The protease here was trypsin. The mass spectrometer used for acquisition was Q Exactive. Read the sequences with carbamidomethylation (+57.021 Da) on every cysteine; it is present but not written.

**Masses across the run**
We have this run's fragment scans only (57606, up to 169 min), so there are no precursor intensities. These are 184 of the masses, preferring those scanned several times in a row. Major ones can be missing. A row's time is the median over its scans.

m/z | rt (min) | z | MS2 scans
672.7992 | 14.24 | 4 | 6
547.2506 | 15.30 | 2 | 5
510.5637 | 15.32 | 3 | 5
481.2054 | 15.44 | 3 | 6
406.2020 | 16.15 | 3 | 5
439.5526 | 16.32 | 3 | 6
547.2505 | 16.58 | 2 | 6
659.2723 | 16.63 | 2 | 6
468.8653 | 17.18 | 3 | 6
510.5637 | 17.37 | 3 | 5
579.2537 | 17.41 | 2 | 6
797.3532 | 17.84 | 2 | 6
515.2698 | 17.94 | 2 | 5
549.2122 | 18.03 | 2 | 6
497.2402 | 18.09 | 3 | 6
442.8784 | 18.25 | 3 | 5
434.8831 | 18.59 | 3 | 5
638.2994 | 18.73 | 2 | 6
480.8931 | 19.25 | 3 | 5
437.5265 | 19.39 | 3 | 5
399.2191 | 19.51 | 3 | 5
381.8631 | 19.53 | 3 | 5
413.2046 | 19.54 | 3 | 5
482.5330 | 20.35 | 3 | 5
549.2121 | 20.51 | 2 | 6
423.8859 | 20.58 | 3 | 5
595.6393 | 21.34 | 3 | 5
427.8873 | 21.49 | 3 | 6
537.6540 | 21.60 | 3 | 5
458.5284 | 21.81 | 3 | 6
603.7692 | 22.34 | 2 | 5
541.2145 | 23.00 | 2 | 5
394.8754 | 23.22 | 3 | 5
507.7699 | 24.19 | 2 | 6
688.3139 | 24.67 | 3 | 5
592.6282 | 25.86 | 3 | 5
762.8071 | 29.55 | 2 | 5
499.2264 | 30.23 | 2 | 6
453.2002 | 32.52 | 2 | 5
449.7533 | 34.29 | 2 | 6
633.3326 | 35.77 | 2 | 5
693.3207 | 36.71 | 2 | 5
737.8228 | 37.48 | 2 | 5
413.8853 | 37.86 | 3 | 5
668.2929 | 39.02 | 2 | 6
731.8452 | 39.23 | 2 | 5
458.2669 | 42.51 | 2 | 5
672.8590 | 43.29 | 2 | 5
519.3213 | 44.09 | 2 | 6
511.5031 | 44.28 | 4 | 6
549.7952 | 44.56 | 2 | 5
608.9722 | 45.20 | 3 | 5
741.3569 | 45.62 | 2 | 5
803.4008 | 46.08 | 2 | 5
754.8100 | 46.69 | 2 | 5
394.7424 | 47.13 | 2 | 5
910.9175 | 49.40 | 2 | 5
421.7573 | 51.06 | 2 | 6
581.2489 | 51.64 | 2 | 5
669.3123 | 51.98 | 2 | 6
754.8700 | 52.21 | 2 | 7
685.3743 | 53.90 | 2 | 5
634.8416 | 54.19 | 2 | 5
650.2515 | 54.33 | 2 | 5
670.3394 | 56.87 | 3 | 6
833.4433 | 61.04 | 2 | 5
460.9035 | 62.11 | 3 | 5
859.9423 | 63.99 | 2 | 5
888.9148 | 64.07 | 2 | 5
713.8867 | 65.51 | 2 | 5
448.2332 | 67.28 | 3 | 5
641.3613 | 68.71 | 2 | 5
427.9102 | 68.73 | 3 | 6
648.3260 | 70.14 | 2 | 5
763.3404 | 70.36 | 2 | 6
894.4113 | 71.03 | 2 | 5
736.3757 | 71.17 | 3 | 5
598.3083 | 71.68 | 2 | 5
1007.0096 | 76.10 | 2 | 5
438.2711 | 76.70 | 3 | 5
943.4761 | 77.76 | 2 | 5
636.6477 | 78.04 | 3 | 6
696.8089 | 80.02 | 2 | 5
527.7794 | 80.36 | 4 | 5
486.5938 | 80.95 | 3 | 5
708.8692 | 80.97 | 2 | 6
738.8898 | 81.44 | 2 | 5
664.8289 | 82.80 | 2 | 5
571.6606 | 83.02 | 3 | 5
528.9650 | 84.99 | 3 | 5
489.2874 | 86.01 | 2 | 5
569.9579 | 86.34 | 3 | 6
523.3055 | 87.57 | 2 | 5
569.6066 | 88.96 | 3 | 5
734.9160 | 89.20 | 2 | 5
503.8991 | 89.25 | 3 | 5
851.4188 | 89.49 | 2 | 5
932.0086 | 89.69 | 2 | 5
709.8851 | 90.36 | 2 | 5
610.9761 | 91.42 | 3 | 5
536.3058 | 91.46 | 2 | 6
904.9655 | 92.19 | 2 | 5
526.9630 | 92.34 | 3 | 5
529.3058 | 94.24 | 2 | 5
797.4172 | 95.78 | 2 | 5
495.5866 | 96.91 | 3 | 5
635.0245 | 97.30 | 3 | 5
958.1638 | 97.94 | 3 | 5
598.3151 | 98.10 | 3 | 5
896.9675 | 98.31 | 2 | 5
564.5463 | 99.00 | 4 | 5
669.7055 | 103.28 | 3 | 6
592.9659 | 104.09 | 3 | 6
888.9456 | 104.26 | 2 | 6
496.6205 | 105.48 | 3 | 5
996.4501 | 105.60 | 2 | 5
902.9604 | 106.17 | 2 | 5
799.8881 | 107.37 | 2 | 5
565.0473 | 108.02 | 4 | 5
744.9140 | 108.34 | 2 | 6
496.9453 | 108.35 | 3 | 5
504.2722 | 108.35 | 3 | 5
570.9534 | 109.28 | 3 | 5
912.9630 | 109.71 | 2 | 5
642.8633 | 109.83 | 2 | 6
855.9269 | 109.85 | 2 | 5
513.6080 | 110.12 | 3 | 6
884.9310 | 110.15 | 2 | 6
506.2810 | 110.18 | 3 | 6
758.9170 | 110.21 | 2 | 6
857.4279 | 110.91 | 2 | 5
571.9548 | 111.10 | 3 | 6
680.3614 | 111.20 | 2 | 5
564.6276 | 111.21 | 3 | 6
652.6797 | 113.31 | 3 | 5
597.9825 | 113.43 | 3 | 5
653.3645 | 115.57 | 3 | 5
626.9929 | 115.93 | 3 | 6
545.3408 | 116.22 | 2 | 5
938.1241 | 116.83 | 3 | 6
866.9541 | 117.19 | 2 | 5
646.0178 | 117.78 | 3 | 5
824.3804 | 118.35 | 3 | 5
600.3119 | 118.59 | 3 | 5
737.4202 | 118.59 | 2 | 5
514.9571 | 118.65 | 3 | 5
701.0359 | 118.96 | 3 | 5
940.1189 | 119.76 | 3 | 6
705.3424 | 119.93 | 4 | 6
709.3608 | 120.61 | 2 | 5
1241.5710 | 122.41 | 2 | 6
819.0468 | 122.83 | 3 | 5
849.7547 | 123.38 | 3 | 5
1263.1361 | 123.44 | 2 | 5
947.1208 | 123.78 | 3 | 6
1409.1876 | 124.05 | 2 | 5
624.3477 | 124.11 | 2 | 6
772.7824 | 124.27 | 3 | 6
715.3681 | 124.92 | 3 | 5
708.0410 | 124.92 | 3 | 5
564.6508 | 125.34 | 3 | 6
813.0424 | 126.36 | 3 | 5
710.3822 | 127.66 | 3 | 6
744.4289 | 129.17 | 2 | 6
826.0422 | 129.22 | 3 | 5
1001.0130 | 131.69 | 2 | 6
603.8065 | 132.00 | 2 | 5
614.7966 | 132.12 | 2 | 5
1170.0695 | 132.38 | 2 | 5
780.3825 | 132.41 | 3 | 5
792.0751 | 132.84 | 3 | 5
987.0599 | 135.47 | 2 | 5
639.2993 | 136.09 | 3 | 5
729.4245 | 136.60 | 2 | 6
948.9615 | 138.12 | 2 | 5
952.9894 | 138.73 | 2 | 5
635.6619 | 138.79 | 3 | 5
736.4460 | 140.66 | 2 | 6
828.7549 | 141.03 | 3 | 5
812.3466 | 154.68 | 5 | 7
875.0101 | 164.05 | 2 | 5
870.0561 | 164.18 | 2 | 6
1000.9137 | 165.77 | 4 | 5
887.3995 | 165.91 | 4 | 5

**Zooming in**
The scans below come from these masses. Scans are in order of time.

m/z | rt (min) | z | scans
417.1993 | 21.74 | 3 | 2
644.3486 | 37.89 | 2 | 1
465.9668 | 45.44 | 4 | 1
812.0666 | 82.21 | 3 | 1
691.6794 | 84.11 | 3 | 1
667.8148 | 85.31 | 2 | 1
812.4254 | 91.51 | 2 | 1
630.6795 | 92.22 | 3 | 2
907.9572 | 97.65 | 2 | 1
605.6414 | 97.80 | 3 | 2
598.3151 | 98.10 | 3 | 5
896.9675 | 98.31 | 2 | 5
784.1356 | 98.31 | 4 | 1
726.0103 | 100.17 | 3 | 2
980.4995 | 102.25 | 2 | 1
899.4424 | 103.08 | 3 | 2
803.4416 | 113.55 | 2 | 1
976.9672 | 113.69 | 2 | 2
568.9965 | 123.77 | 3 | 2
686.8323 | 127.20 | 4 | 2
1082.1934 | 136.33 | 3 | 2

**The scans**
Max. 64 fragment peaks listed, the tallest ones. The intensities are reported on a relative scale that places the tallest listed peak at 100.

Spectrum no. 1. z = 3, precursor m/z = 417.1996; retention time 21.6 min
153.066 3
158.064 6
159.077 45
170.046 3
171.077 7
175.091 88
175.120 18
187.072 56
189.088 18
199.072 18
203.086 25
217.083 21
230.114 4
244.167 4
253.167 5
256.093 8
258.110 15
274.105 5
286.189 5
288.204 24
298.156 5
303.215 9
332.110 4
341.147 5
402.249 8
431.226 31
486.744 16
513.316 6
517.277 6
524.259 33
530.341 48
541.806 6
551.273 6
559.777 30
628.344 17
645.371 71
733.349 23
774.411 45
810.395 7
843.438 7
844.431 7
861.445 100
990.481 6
Marked peaks:
303.215: y2
530.341: y4
645.371: y5
774.411: y6
861.445: y7
431.226: y7^2+
990.481: y8
524.259: y9^2+
559.777: y10^2+
203.086: b2
286.189: y2-NH3
513.316: y4-NH3
628.344: y5-NH3
843.438: y7-H2O
486.744: y8-H2O^2+
175.091: a2
159.077: int. GE-CO
187.072: int. GE
189.088: int. ES-CO
199.072: int. ES-H2O
217.083: int. ES
256.093: int. GES-H2O
258.110: int. AGE
274.105: int. GES
332.110: int. SED
Match: MAGESEDNLRK (prob. 99%)

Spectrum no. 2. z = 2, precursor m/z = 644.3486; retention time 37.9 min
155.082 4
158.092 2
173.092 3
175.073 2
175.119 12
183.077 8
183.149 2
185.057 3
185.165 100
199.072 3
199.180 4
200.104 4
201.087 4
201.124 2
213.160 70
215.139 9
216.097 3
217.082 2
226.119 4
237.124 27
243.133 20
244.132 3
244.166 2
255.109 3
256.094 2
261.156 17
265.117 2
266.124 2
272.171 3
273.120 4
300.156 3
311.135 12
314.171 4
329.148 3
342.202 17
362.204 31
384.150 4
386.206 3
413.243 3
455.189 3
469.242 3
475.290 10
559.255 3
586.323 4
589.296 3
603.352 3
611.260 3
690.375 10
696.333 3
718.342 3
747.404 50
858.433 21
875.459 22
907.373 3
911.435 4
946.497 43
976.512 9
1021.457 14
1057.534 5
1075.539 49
Marked peaks:
261.156: y2
362.204: y3
475.290: y4
603.352: y5
690.375: y6
747.404: y7
875.459: y8
946.497: y9
1075.539: y10
213.160: b2
342.202: b3
413.243: b4
244.132: y2-NH3
586.323: y5-NH3
858.433: y8-NH3
1057.534: y10-H2O
185.165: a2
173.092: int. EA-CO
183.077: int. EA-H2O
200.104: int. AQ
201.087: int. EA
215.139: int. LT
216.097: int. SQ
243.133: int. LE
255.109: int. QGS-H2O
273.120: int. QGS
311.135: int. EAQ-H2O
314.171: int. LEA
329.148: int. EAQ
386.206: int. GSQL
Match: VLEAQGSQLTNK (prob. 99%)

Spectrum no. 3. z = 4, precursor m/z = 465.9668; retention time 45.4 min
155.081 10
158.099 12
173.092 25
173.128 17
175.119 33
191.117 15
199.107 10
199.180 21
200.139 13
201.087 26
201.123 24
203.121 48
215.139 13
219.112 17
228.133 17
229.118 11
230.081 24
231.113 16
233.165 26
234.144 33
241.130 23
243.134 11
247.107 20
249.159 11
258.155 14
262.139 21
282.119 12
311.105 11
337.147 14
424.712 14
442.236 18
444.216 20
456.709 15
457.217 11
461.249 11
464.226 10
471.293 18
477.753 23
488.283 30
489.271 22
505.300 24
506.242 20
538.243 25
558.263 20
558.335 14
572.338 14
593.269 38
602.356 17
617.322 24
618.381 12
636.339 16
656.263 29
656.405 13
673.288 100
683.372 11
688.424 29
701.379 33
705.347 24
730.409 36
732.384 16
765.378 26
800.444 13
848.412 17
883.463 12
Marked peaks:
234.144: y2
505.300: y4
636.339: y5
765.378: y6
456.709: y7^2+
538.243: y8^2+
258.155: b2
444.216: b4
558.263: b5
673.288: b6
337.147: b6^2+
848.412: y7-CH4SO
424.712: y7-CH4SO^2+
506.242: y8-CH4SO^2+
241.130: b2-NH3
656.263: b6-NH3
457.217: int. REGN
Match: TREGNDLYM(ox)EMKE(me)SK (prob. 55%) / TREGNDLYM(ox)EMK(me)ESK (prob. 35%)
Same sequence; the site is what is uncertain.

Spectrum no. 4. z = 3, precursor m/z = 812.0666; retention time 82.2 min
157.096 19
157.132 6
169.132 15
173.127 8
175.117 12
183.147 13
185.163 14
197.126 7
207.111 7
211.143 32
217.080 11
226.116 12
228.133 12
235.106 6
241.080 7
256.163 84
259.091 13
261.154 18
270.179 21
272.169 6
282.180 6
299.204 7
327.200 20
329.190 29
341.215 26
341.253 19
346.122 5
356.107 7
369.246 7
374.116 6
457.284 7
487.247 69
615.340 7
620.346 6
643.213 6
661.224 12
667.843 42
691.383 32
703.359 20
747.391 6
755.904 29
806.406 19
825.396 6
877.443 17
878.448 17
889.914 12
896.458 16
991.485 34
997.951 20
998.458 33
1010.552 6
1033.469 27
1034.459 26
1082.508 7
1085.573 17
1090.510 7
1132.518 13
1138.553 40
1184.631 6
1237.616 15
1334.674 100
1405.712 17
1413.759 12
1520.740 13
Marked peaks: no ion series assigned
Match: unknown

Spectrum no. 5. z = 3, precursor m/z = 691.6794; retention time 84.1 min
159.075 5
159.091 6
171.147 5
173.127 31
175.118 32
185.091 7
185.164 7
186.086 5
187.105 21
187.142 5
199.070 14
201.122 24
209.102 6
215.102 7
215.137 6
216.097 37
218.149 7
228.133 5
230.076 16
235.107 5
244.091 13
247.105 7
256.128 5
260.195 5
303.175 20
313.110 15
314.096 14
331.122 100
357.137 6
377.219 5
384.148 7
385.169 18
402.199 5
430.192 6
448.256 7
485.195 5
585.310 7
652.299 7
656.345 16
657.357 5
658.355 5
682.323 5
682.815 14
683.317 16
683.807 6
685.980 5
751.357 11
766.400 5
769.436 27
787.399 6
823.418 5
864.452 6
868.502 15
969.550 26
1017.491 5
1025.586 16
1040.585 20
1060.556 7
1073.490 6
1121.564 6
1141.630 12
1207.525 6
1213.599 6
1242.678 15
Marked peaks:
377.219: y3
448.256: y4
585.310: y5
656.345: y6
769.436: y7
868.502: y8
969.550: y9
1040.585: y10
1141.630: y11
1242.678: y12
216.097: b2
331.122: b3
430.192: b4
199.070: b2-NH3
313.110: b3-H2O
314.096: b3-NH3
402.199: a4
159.075: int. GT
173.127: int. TV-CO
187.105: int. DV-CO
201.122: int. TV
209.102: int. AH
215.102: int. DV
228.133: int. VAG
230.076: int. ND
244.091: int. AGD
Match: TNDVAGDGTTTATVLAHAMVK (prob. 99%)

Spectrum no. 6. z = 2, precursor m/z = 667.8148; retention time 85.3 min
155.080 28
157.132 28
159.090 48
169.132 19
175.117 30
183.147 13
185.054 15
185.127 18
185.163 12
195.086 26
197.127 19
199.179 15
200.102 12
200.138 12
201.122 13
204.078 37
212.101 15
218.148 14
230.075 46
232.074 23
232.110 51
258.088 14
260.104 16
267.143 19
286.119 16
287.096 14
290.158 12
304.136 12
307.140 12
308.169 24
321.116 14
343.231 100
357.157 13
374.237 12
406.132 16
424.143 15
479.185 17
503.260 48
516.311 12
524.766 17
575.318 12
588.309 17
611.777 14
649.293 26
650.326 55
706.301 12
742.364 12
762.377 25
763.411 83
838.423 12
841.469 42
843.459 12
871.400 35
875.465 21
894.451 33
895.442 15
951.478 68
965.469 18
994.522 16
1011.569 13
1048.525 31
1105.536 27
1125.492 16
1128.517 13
Marked peaks:
343.231: y3
503.260: y4
650.326: y5
763.411: y6
894.451: y7
951.478: y8
1048.525: y9
524.766: y9^2+
1105.536: y10
230.075: b2
287.096: b3
424.143: b5-NH3
212.101: int. GPG
286.119: int. PGM
357.157: int. CPV
706.301: int. PGMLFC
Match: DNGPGMLFCPVK (prob. 99%)

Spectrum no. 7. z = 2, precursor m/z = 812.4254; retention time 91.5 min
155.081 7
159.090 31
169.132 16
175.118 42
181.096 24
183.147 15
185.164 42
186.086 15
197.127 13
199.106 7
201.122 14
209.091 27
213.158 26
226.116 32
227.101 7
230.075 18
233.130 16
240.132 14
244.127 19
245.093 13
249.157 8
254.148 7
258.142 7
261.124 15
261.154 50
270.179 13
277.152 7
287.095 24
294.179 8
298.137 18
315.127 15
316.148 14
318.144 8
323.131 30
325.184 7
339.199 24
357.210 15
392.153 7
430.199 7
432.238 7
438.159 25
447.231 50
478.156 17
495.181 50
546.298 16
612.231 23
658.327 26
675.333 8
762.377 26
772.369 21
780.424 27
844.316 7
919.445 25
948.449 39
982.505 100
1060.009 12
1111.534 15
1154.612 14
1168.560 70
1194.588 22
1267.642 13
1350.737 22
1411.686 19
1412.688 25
Marked peaks:
175.118: y1
432.238: y3
658.327: y5
772.369: y6
982.505: y8
1111.534: y9
1168.560: y10
1267.642: y11
1411.686: y13
213.158: b2
270.179: b3
357.210: b4
339.199: b4-H2O
185.164: a2
226.116: int. GSV-H2O
240.132: int. LGS-H2O
244.127: int. GSV
258.142: int. LGS
298.137: int. PEA
325.184: int. PIN
159.090: imm(W)
1412.688: y13 isotope
Match: VLGSVGEPINPEAWR (prob. 99%)

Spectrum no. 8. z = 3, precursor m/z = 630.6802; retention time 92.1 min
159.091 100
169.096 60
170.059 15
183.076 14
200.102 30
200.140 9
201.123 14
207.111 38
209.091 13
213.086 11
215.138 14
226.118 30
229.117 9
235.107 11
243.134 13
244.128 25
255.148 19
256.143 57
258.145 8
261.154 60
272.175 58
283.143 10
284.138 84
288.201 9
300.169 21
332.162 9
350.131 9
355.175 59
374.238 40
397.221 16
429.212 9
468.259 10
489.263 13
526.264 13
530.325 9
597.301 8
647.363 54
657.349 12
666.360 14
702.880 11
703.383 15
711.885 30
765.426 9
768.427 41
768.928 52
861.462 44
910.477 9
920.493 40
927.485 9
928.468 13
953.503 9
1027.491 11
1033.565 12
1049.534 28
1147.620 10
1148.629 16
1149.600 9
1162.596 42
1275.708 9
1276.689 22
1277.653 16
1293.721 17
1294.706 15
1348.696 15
Marked peaks:
261.154: y2
374.238: y3
489.263: y4
927.485: y9
1293.721: y12
647.363: y12^2+
711.885: y13^2+
768.427: y14^2+
861.462: y15^2+
169.096: b2
355.175: b3
468.259: b4
597.301: b5
244.128: y2-NH3
1275.708: y12-H2O
1276.689: y12-NH3
702.880: y13-H2O^2+
201.123: int. LD-CO
215.138: int. IE-CO
229.117: int. LD
243.134: int. IE
256.143: int. PW-CO
272.175: int. WI-CO
284.138: int. PW
300.169: int. WI
397.221: int. PWI
429.212: int. WIE
526.264: int. PWIE
159.091: imm(W)
703.383: y13-H2O^2+ isotope
768.928: y14^2+ isotope
Match: APWIEPLRGPNGLDLNK (prob. 99%)

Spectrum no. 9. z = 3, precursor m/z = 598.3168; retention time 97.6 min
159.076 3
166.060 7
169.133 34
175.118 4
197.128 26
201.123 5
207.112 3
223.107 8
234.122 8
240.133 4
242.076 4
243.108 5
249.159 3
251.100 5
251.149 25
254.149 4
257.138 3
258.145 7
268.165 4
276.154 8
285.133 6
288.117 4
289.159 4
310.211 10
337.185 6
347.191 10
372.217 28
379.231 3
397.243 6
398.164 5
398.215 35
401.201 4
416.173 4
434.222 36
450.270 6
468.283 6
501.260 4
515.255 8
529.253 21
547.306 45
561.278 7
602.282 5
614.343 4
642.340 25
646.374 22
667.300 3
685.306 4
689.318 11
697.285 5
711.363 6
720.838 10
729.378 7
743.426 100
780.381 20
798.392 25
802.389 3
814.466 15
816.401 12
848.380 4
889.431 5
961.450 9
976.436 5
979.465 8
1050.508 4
Marked peaks:
276.154: y2
347.191: y3
434.222: y4
547.306: y5
646.374: y6
743.426: y7
372.217: y7^2+
814.466: y8
251.149: b2
398.215: b3
529.253: b4
642.340: b5
729.378: b6
816.401: b7
979.465: b8
1050.508: b9
258.145: y2-H2O
711.363: b6-H2O
798.392: b7-H2O
961.450: b8-H2O
501.260: a4
614.343: a5
159.076: int. SA
169.133: int. PV-CO
197.128: int. PV
201.123: int. LS
223.107: int. SY-CO
251.100: int. SY
257.138: int. HF-CO
268.165: int. APV
285.133: int. HF
288.117: int. SAE
310.211: int. PVI
397.243: int. PVIS
401.201: int. ISAE
416.173: int. HFM
Match: IHFMLSSYAPVISAEK (prob. 99%)

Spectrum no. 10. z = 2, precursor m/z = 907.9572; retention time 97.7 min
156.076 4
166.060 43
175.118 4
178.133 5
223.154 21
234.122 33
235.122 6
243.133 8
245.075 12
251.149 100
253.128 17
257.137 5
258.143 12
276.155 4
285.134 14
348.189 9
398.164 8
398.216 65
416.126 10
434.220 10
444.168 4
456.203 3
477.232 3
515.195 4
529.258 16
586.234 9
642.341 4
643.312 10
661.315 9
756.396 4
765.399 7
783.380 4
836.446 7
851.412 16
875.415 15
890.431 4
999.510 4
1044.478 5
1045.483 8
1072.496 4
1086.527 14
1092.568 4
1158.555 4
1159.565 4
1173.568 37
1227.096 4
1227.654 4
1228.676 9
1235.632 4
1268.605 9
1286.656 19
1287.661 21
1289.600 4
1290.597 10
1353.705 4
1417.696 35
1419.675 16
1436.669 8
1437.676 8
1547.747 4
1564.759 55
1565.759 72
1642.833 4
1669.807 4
Marked peaks: no ion series assigned
Match: unassigned

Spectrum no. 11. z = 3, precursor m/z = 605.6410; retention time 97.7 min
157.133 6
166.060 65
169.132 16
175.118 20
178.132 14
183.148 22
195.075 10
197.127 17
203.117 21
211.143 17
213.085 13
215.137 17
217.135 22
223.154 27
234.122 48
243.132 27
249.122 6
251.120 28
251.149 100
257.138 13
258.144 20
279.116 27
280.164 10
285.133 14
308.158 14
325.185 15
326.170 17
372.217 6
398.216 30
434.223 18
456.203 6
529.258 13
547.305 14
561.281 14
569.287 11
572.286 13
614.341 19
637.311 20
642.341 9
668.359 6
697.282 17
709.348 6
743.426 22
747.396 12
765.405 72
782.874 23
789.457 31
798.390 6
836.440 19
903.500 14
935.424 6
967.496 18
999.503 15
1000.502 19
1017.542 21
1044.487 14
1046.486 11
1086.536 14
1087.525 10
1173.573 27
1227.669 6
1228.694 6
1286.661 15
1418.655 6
Compared with scan 9, the neutral mass is about 21.97 Da heavier. The peaks in common include scan 9's b2, b3, b4 and b5. Moved by the same mass: that scan's y4 to 456.203, y5 to 569.287, y6 to 668.359, y7 to 765.405, y8 to 836.440.
Marked peaks:
456.203: y4
569.287: y5
668.359: y6
765.405: y7
836.440: y8
999.503: y9
1086.536: y10
1173.573: y11
1286.661: y12
709.348: y13^2+
782.874: y14^2+
251.149: b2
398.216: b3
529.258: b4
642.341: b5
326.170: y6-NH3^2+
747.396: y7-H2O
798.390: b7-H2O
223.154: a2
614.341: a5
Match: IHFMLSSYAPVISAEK with a sodium ion in place of a proton (+21.982 Da) (unlocalised) (prob. 90%)

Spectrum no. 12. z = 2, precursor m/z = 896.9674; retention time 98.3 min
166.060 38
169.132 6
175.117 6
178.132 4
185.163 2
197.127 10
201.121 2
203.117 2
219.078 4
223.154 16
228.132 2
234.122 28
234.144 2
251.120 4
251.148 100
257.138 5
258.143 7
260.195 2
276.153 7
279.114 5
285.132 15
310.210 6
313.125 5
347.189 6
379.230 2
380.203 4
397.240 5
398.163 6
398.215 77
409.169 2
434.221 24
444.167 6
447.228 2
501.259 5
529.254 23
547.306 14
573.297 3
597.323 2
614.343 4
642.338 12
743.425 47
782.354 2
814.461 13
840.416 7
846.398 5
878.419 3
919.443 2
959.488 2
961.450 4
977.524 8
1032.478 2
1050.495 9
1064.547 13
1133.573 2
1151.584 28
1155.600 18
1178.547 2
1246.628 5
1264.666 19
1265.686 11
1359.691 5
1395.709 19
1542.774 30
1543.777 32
Same neutral mass as scan 9, in a different charge state. Recurring here: that scan's b5, b9, y2, y3, y4, y5, y7 and y8.
Marked peaks:
276.153: y2
347.189: y3
434.221: y4
547.306: y5
743.425: y7
814.461: y8
977.524: y9
1064.547: y10
1151.584: y11
1264.666: y12
1395.709: y13
1542.774: y14
840.416: y15^2+
251.148: b2
398.215: b3
529.254: b4
642.338: b5
1050.495: b9
1246.628: b11
1359.691: b12
258.143: y2-H2O
1133.573: y11-H2O
380.203: b3-H2O
961.450: b8-H2O
1032.478: b9-H2O
223.154: a2
501.259: a4
614.343: a5
169.132: int. PV-CO
197.127: int. PV
201.121: int. LS
251.120: int. FM-CO
257.138: int. HF-CO
279.114: int. FM
285.132: int. HF
310.210: int. PVI
397.240: int. PVIS
409.169: int. SSYA
597.323: int. PVISAE
1543.777: y14 isotope
Match: IHFMLSSYAPVISAEK (prob. 99%)

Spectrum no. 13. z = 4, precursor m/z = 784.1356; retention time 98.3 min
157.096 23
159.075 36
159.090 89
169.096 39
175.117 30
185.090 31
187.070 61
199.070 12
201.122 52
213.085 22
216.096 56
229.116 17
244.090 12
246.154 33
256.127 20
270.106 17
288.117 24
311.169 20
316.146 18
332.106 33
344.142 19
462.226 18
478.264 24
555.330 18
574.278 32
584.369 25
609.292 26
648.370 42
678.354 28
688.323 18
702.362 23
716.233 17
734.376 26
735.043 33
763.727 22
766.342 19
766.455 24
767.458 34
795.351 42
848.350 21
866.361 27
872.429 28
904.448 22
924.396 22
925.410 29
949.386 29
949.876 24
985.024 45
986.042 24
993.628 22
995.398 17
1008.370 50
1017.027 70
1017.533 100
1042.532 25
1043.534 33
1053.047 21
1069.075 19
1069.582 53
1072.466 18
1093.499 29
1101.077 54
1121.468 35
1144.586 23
Marked peaks:
478.264: y4
648.370: y6
1017.027: y18^2+
678.354: y18^3+
1101.077: y20^2+
1144.586: y21^2+
187.070: b2
288.117: b3
584.369: y6-CH4SO
985.024: y18-CH4SO^2+
1043.534: y19-H2O^2+
1069.075: y20-CH4SO^2+
270.106: b3-H2O
716.233: b7-NH3
159.075: a2
256.127: int. SPA
316.146: int. DLS
332.106: int. TDD
344.142: int. DDL
159.090: imm(W)
1017.533: y18^2+ isotope
Match: GETNTDDLSPAPDAWSRPDIPLHGLAM(ox)LK (prob. 90%)
Apparently also in the isolation window: AFVHWYVGEGM(ox)EEGEFSEAR (3+), giving y1 175.117, y2 246.154, y4 462.226, y5 609.292, y7 795.351, y8 924.396

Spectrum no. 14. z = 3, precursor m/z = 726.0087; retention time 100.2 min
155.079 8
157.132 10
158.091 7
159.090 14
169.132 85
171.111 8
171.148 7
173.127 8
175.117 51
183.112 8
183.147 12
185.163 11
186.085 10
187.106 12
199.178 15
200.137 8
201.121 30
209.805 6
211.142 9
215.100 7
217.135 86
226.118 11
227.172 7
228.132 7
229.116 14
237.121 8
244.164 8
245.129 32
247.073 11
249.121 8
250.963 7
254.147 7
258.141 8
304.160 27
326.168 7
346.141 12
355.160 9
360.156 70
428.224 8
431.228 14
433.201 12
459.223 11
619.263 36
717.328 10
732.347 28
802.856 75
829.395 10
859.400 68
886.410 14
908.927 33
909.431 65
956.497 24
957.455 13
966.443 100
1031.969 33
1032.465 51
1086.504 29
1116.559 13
Marked peaks:
175.117: y1
304.160: y2
433.201: y3
619.263: y5
732.347: y6
829.395: y7
886.410: y8
957.455: y9
1086.504: y10
717.328: y13^2+
802.856: y15^2+
859.400: y16^2+
908.927: y17^2+
966.443: y18^2+
1031.969: y19^2+
245.129: b2
360.156: b3
459.223: b4
158.091: y1-NH3
217.135: a2
431.228: a4
155.079: int. GP
171.111: int. LG
183.147: int. PI-CO
187.106: int. DV-CO
211.142: int. PI
215.100: int. DV
226.118: int. AGP
247.073: int. MD
346.141: int. MDV
355.160: int. EAGP
909.431: y17^2+ isotope
1032.465: y19^2+ isotope
Match: IMDVLGNPIDEAGPIGEEER + a sodium ion in place of a proton (+21.982 Da) (site open) (prob. 90%)

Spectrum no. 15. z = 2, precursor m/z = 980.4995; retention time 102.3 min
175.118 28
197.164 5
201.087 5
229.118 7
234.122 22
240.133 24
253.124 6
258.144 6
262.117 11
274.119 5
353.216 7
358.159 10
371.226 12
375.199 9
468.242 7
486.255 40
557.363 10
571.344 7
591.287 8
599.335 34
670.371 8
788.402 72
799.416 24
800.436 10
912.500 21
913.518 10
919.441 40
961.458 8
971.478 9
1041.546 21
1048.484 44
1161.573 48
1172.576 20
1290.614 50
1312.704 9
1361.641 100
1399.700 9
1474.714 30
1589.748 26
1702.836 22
Marked peaks: no ion series assigned
Match: no peptide assigned

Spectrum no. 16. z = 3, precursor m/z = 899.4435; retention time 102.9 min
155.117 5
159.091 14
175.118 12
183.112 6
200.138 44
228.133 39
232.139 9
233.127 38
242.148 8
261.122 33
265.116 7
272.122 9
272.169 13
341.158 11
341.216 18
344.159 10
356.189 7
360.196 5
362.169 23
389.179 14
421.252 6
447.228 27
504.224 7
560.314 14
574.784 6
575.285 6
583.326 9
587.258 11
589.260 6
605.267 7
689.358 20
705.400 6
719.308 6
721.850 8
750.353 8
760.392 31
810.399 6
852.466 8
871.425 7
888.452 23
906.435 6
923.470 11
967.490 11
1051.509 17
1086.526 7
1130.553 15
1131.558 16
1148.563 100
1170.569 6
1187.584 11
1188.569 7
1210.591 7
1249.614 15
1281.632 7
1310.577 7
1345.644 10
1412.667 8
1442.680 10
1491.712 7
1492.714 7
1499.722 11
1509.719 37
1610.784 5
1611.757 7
Marked peaks:
175.118: y1
232.139: y2
360.196: y3
447.228: y4
560.314: y5
689.358: y6
760.392: y7
888.452: y8
1051.509: y9
1148.563: y10
574.784: y10^2+
1249.614: y11
1412.667: y12
1509.719: y13
1610.784: y14
228.133: b2
341.216: b3
583.326: b5
923.470: b8
1086.526: b9
1187.584: b10
871.425: y8-NH3
1130.553: y10-H2O
1131.558: y10-NH3
1491.712: y13-H2O
1492.714: y13-NH3
906.435: b8-NH3
1170.569: b10-NH3
200.138: a2
233.127: int. PY-CO
242.148: int. IQ
261.122: int. PY
265.116: int. YT
341.158: int. PGW
344.159: int. YTP-H2O
356.189: int. IQN
362.169: int. YTP
389.179: int. PYQ
504.224: int. PGWY
589.260: int. PYQAE
605.267: int. PGWYT
159.091: imm(W)
575.285: y10^2+ isotope
Match: NIIQNPGWYTPYTPYQAEISQGR (prob. 99%)

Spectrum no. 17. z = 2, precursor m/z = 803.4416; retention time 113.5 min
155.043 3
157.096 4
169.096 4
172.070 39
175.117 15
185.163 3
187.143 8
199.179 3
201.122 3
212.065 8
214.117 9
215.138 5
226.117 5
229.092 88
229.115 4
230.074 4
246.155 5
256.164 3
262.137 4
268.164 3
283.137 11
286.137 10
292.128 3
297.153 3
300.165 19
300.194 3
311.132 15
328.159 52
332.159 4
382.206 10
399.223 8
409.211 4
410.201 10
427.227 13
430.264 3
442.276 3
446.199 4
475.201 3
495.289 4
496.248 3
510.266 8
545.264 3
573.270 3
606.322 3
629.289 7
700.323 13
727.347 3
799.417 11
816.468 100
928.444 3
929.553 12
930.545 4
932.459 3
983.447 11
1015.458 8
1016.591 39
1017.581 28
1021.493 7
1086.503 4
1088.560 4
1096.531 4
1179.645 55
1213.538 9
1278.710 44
Marked peaks:
175.117: y1
816.468: y8
929.553: y9
1179.645: y11
1278.710: y12
172.070: b2
229.092: b3
328.159: b4
427.227: b5
155.043: b2-NH3
212.065: b3-NH3
311.132: b4-NH3
410.201: b5-NH3
300.165: a4
157.096: int. GV
201.122: int. SI
214.117: int. GGV
256.164: int. GVV
268.164: int. PLG
382.206: int. PLGGG
495.289: int. PLGGGL
Match: NGGVVYSIPLGGGLFR (prob. 99%)

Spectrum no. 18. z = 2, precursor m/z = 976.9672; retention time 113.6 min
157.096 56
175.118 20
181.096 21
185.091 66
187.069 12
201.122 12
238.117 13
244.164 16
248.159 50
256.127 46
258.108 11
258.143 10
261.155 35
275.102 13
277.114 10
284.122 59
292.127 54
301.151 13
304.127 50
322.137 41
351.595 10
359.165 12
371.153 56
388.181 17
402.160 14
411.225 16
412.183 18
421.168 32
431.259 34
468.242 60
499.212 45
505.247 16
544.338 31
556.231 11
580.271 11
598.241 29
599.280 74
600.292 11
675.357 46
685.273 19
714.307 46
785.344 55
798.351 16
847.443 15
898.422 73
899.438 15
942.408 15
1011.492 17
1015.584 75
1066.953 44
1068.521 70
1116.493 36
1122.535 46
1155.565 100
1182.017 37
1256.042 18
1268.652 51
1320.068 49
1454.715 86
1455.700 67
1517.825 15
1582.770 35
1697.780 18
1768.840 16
Marked peaks:
175.118: y1
1268.652: y12
1582.770: y15
1697.780: y16
1768.840: y17
185.091: b2
256.127: b3
371.153: b4
556.231: b6
685.273: b7
359.165: y4-NH3
238.117: b3-H2O
157.096: a2
Match: SPADANERSGELGRHGGSR (prob. 90%)

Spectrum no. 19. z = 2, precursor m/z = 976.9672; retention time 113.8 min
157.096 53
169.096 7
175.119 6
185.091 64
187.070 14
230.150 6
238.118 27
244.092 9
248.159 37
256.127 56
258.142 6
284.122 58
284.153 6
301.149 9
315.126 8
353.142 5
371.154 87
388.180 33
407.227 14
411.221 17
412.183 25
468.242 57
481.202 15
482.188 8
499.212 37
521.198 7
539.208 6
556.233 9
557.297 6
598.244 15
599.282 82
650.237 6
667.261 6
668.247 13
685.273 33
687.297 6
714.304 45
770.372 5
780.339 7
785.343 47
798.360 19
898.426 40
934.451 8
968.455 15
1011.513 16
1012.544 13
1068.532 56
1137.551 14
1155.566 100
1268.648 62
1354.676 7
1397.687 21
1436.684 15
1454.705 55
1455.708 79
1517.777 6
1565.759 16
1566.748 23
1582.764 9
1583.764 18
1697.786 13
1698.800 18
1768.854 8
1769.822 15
The same precursor as scan 18 and at about the same time. The peaks in common include scan 18's b3, b4, b6, b7, y1, y12, y15 and y16.
Marked peaks:
175.119: y1
1268.648: y12
1397.687: y13
1582.764: y15
1697.786: y16
185.091: b2
256.127: b3
371.154: b4
556.233: b6
685.273: b7
238.118: b3-H2O
353.142: b4-H2O
539.208: b6-NH3
667.261: b7-H2O
668.247: b7-NH3
157.096: a2
968.455: prec-NH3^2+
284.122: int. PAD
315.126: int. ANE
598.244: int. PADANE
1698.800: y16 isotope
Match: SPADANERSGELGRHGGSR (prob. 90%)

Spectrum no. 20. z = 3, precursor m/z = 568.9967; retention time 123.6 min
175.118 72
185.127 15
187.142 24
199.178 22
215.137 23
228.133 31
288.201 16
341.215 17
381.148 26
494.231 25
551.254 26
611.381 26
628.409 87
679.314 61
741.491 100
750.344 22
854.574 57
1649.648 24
Marked peaks:
175.118: y1
288.201: y2
628.409: y5
741.491: y6
854.574: y7
381.148: b3
494.231: b4
551.254: b5
679.314: b6
750.344: b7
611.381: y5-NH3
187.142: int. TL-CO
215.137: int. TL
228.133: int. LN
341.215: int. LLN
Match: HDQIGQATLLNLLLR (prob. 99%)

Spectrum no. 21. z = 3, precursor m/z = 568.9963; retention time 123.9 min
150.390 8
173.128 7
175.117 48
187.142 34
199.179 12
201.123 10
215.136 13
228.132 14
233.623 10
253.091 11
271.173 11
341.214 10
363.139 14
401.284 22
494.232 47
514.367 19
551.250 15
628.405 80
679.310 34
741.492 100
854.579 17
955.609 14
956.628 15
Same precursor as scan 20 and at about the same time. Shared peaks include scan 20's b4, b5, b6, y1, y5, y6 and y7.
Marked peaks:
175.117: y1
401.284: y3
514.367: y4
628.405: y5
741.492: y6
854.579: y7
253.091: b2
494.232: b4
551.250: b5
679.310: b6
271.173: y2-NH3
363.139: b3-H2O
187.142: int. TL-CO
215.136: int. TL
228.132: int. LN
341.214: int. LLN
Match: HDQIGQATLLNLLLR (prob. 99%)

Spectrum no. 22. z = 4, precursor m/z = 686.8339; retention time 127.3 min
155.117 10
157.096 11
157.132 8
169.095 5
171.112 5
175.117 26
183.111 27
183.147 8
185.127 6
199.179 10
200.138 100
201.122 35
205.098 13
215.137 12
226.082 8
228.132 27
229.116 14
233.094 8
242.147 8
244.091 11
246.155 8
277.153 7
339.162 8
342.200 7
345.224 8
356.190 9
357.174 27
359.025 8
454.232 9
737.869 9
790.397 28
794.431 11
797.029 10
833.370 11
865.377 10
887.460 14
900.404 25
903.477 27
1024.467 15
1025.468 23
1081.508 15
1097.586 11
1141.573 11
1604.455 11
Marked peaks: no ion series assigned
Match: none found

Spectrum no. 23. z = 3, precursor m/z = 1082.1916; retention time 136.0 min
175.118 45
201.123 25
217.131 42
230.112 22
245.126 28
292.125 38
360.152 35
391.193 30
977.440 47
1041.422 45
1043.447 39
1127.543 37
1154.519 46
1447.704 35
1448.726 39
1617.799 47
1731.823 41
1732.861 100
Marked peaks: no ion series assigned
Match: unassigned

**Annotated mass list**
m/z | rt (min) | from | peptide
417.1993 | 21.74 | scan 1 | MAGESEDNLRK
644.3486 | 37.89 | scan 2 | VLEAQGSQLTNK
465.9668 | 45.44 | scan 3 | TREGNDLYM(ox)EMKE(me)SK (site uncertain)
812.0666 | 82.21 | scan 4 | unassigned
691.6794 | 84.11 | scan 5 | TNDVAGDGTTTATVLAHAMVK
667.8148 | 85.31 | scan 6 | DNGPGMLFCPVK
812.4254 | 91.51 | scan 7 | VLGSVGEPINPEAWR
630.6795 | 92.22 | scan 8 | APWIEPLRGPNGLDLNK
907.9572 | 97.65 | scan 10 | unassigned
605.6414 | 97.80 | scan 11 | IHFMLSSYAPVISAEK plus a sodium ion in place of a proton (+21.982 Da), site not determined
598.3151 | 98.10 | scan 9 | IHFMLSSYAPVISAEK
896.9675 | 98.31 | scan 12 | IHFMLSSYAPVISAEK
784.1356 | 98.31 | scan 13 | GETNTDDLSPAPDAWSRPDIPLHGLAM(ox)LK
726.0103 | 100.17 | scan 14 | IMDVLGNPIDEAGPIGEEER with a sodium ion in place of a proton (+21.982 Da) (unlocalised)
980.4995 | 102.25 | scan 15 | unassigned
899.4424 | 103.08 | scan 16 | NIIQNPGWYTPYTPYQAEISQGR
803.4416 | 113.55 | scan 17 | NGGVVYSIPLGGGLFR
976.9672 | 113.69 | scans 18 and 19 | SPADANERSGELGRHGGSR
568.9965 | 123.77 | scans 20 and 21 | HDQIGQATLLNLLLR
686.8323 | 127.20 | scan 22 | unassigned
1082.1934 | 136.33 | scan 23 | unassigned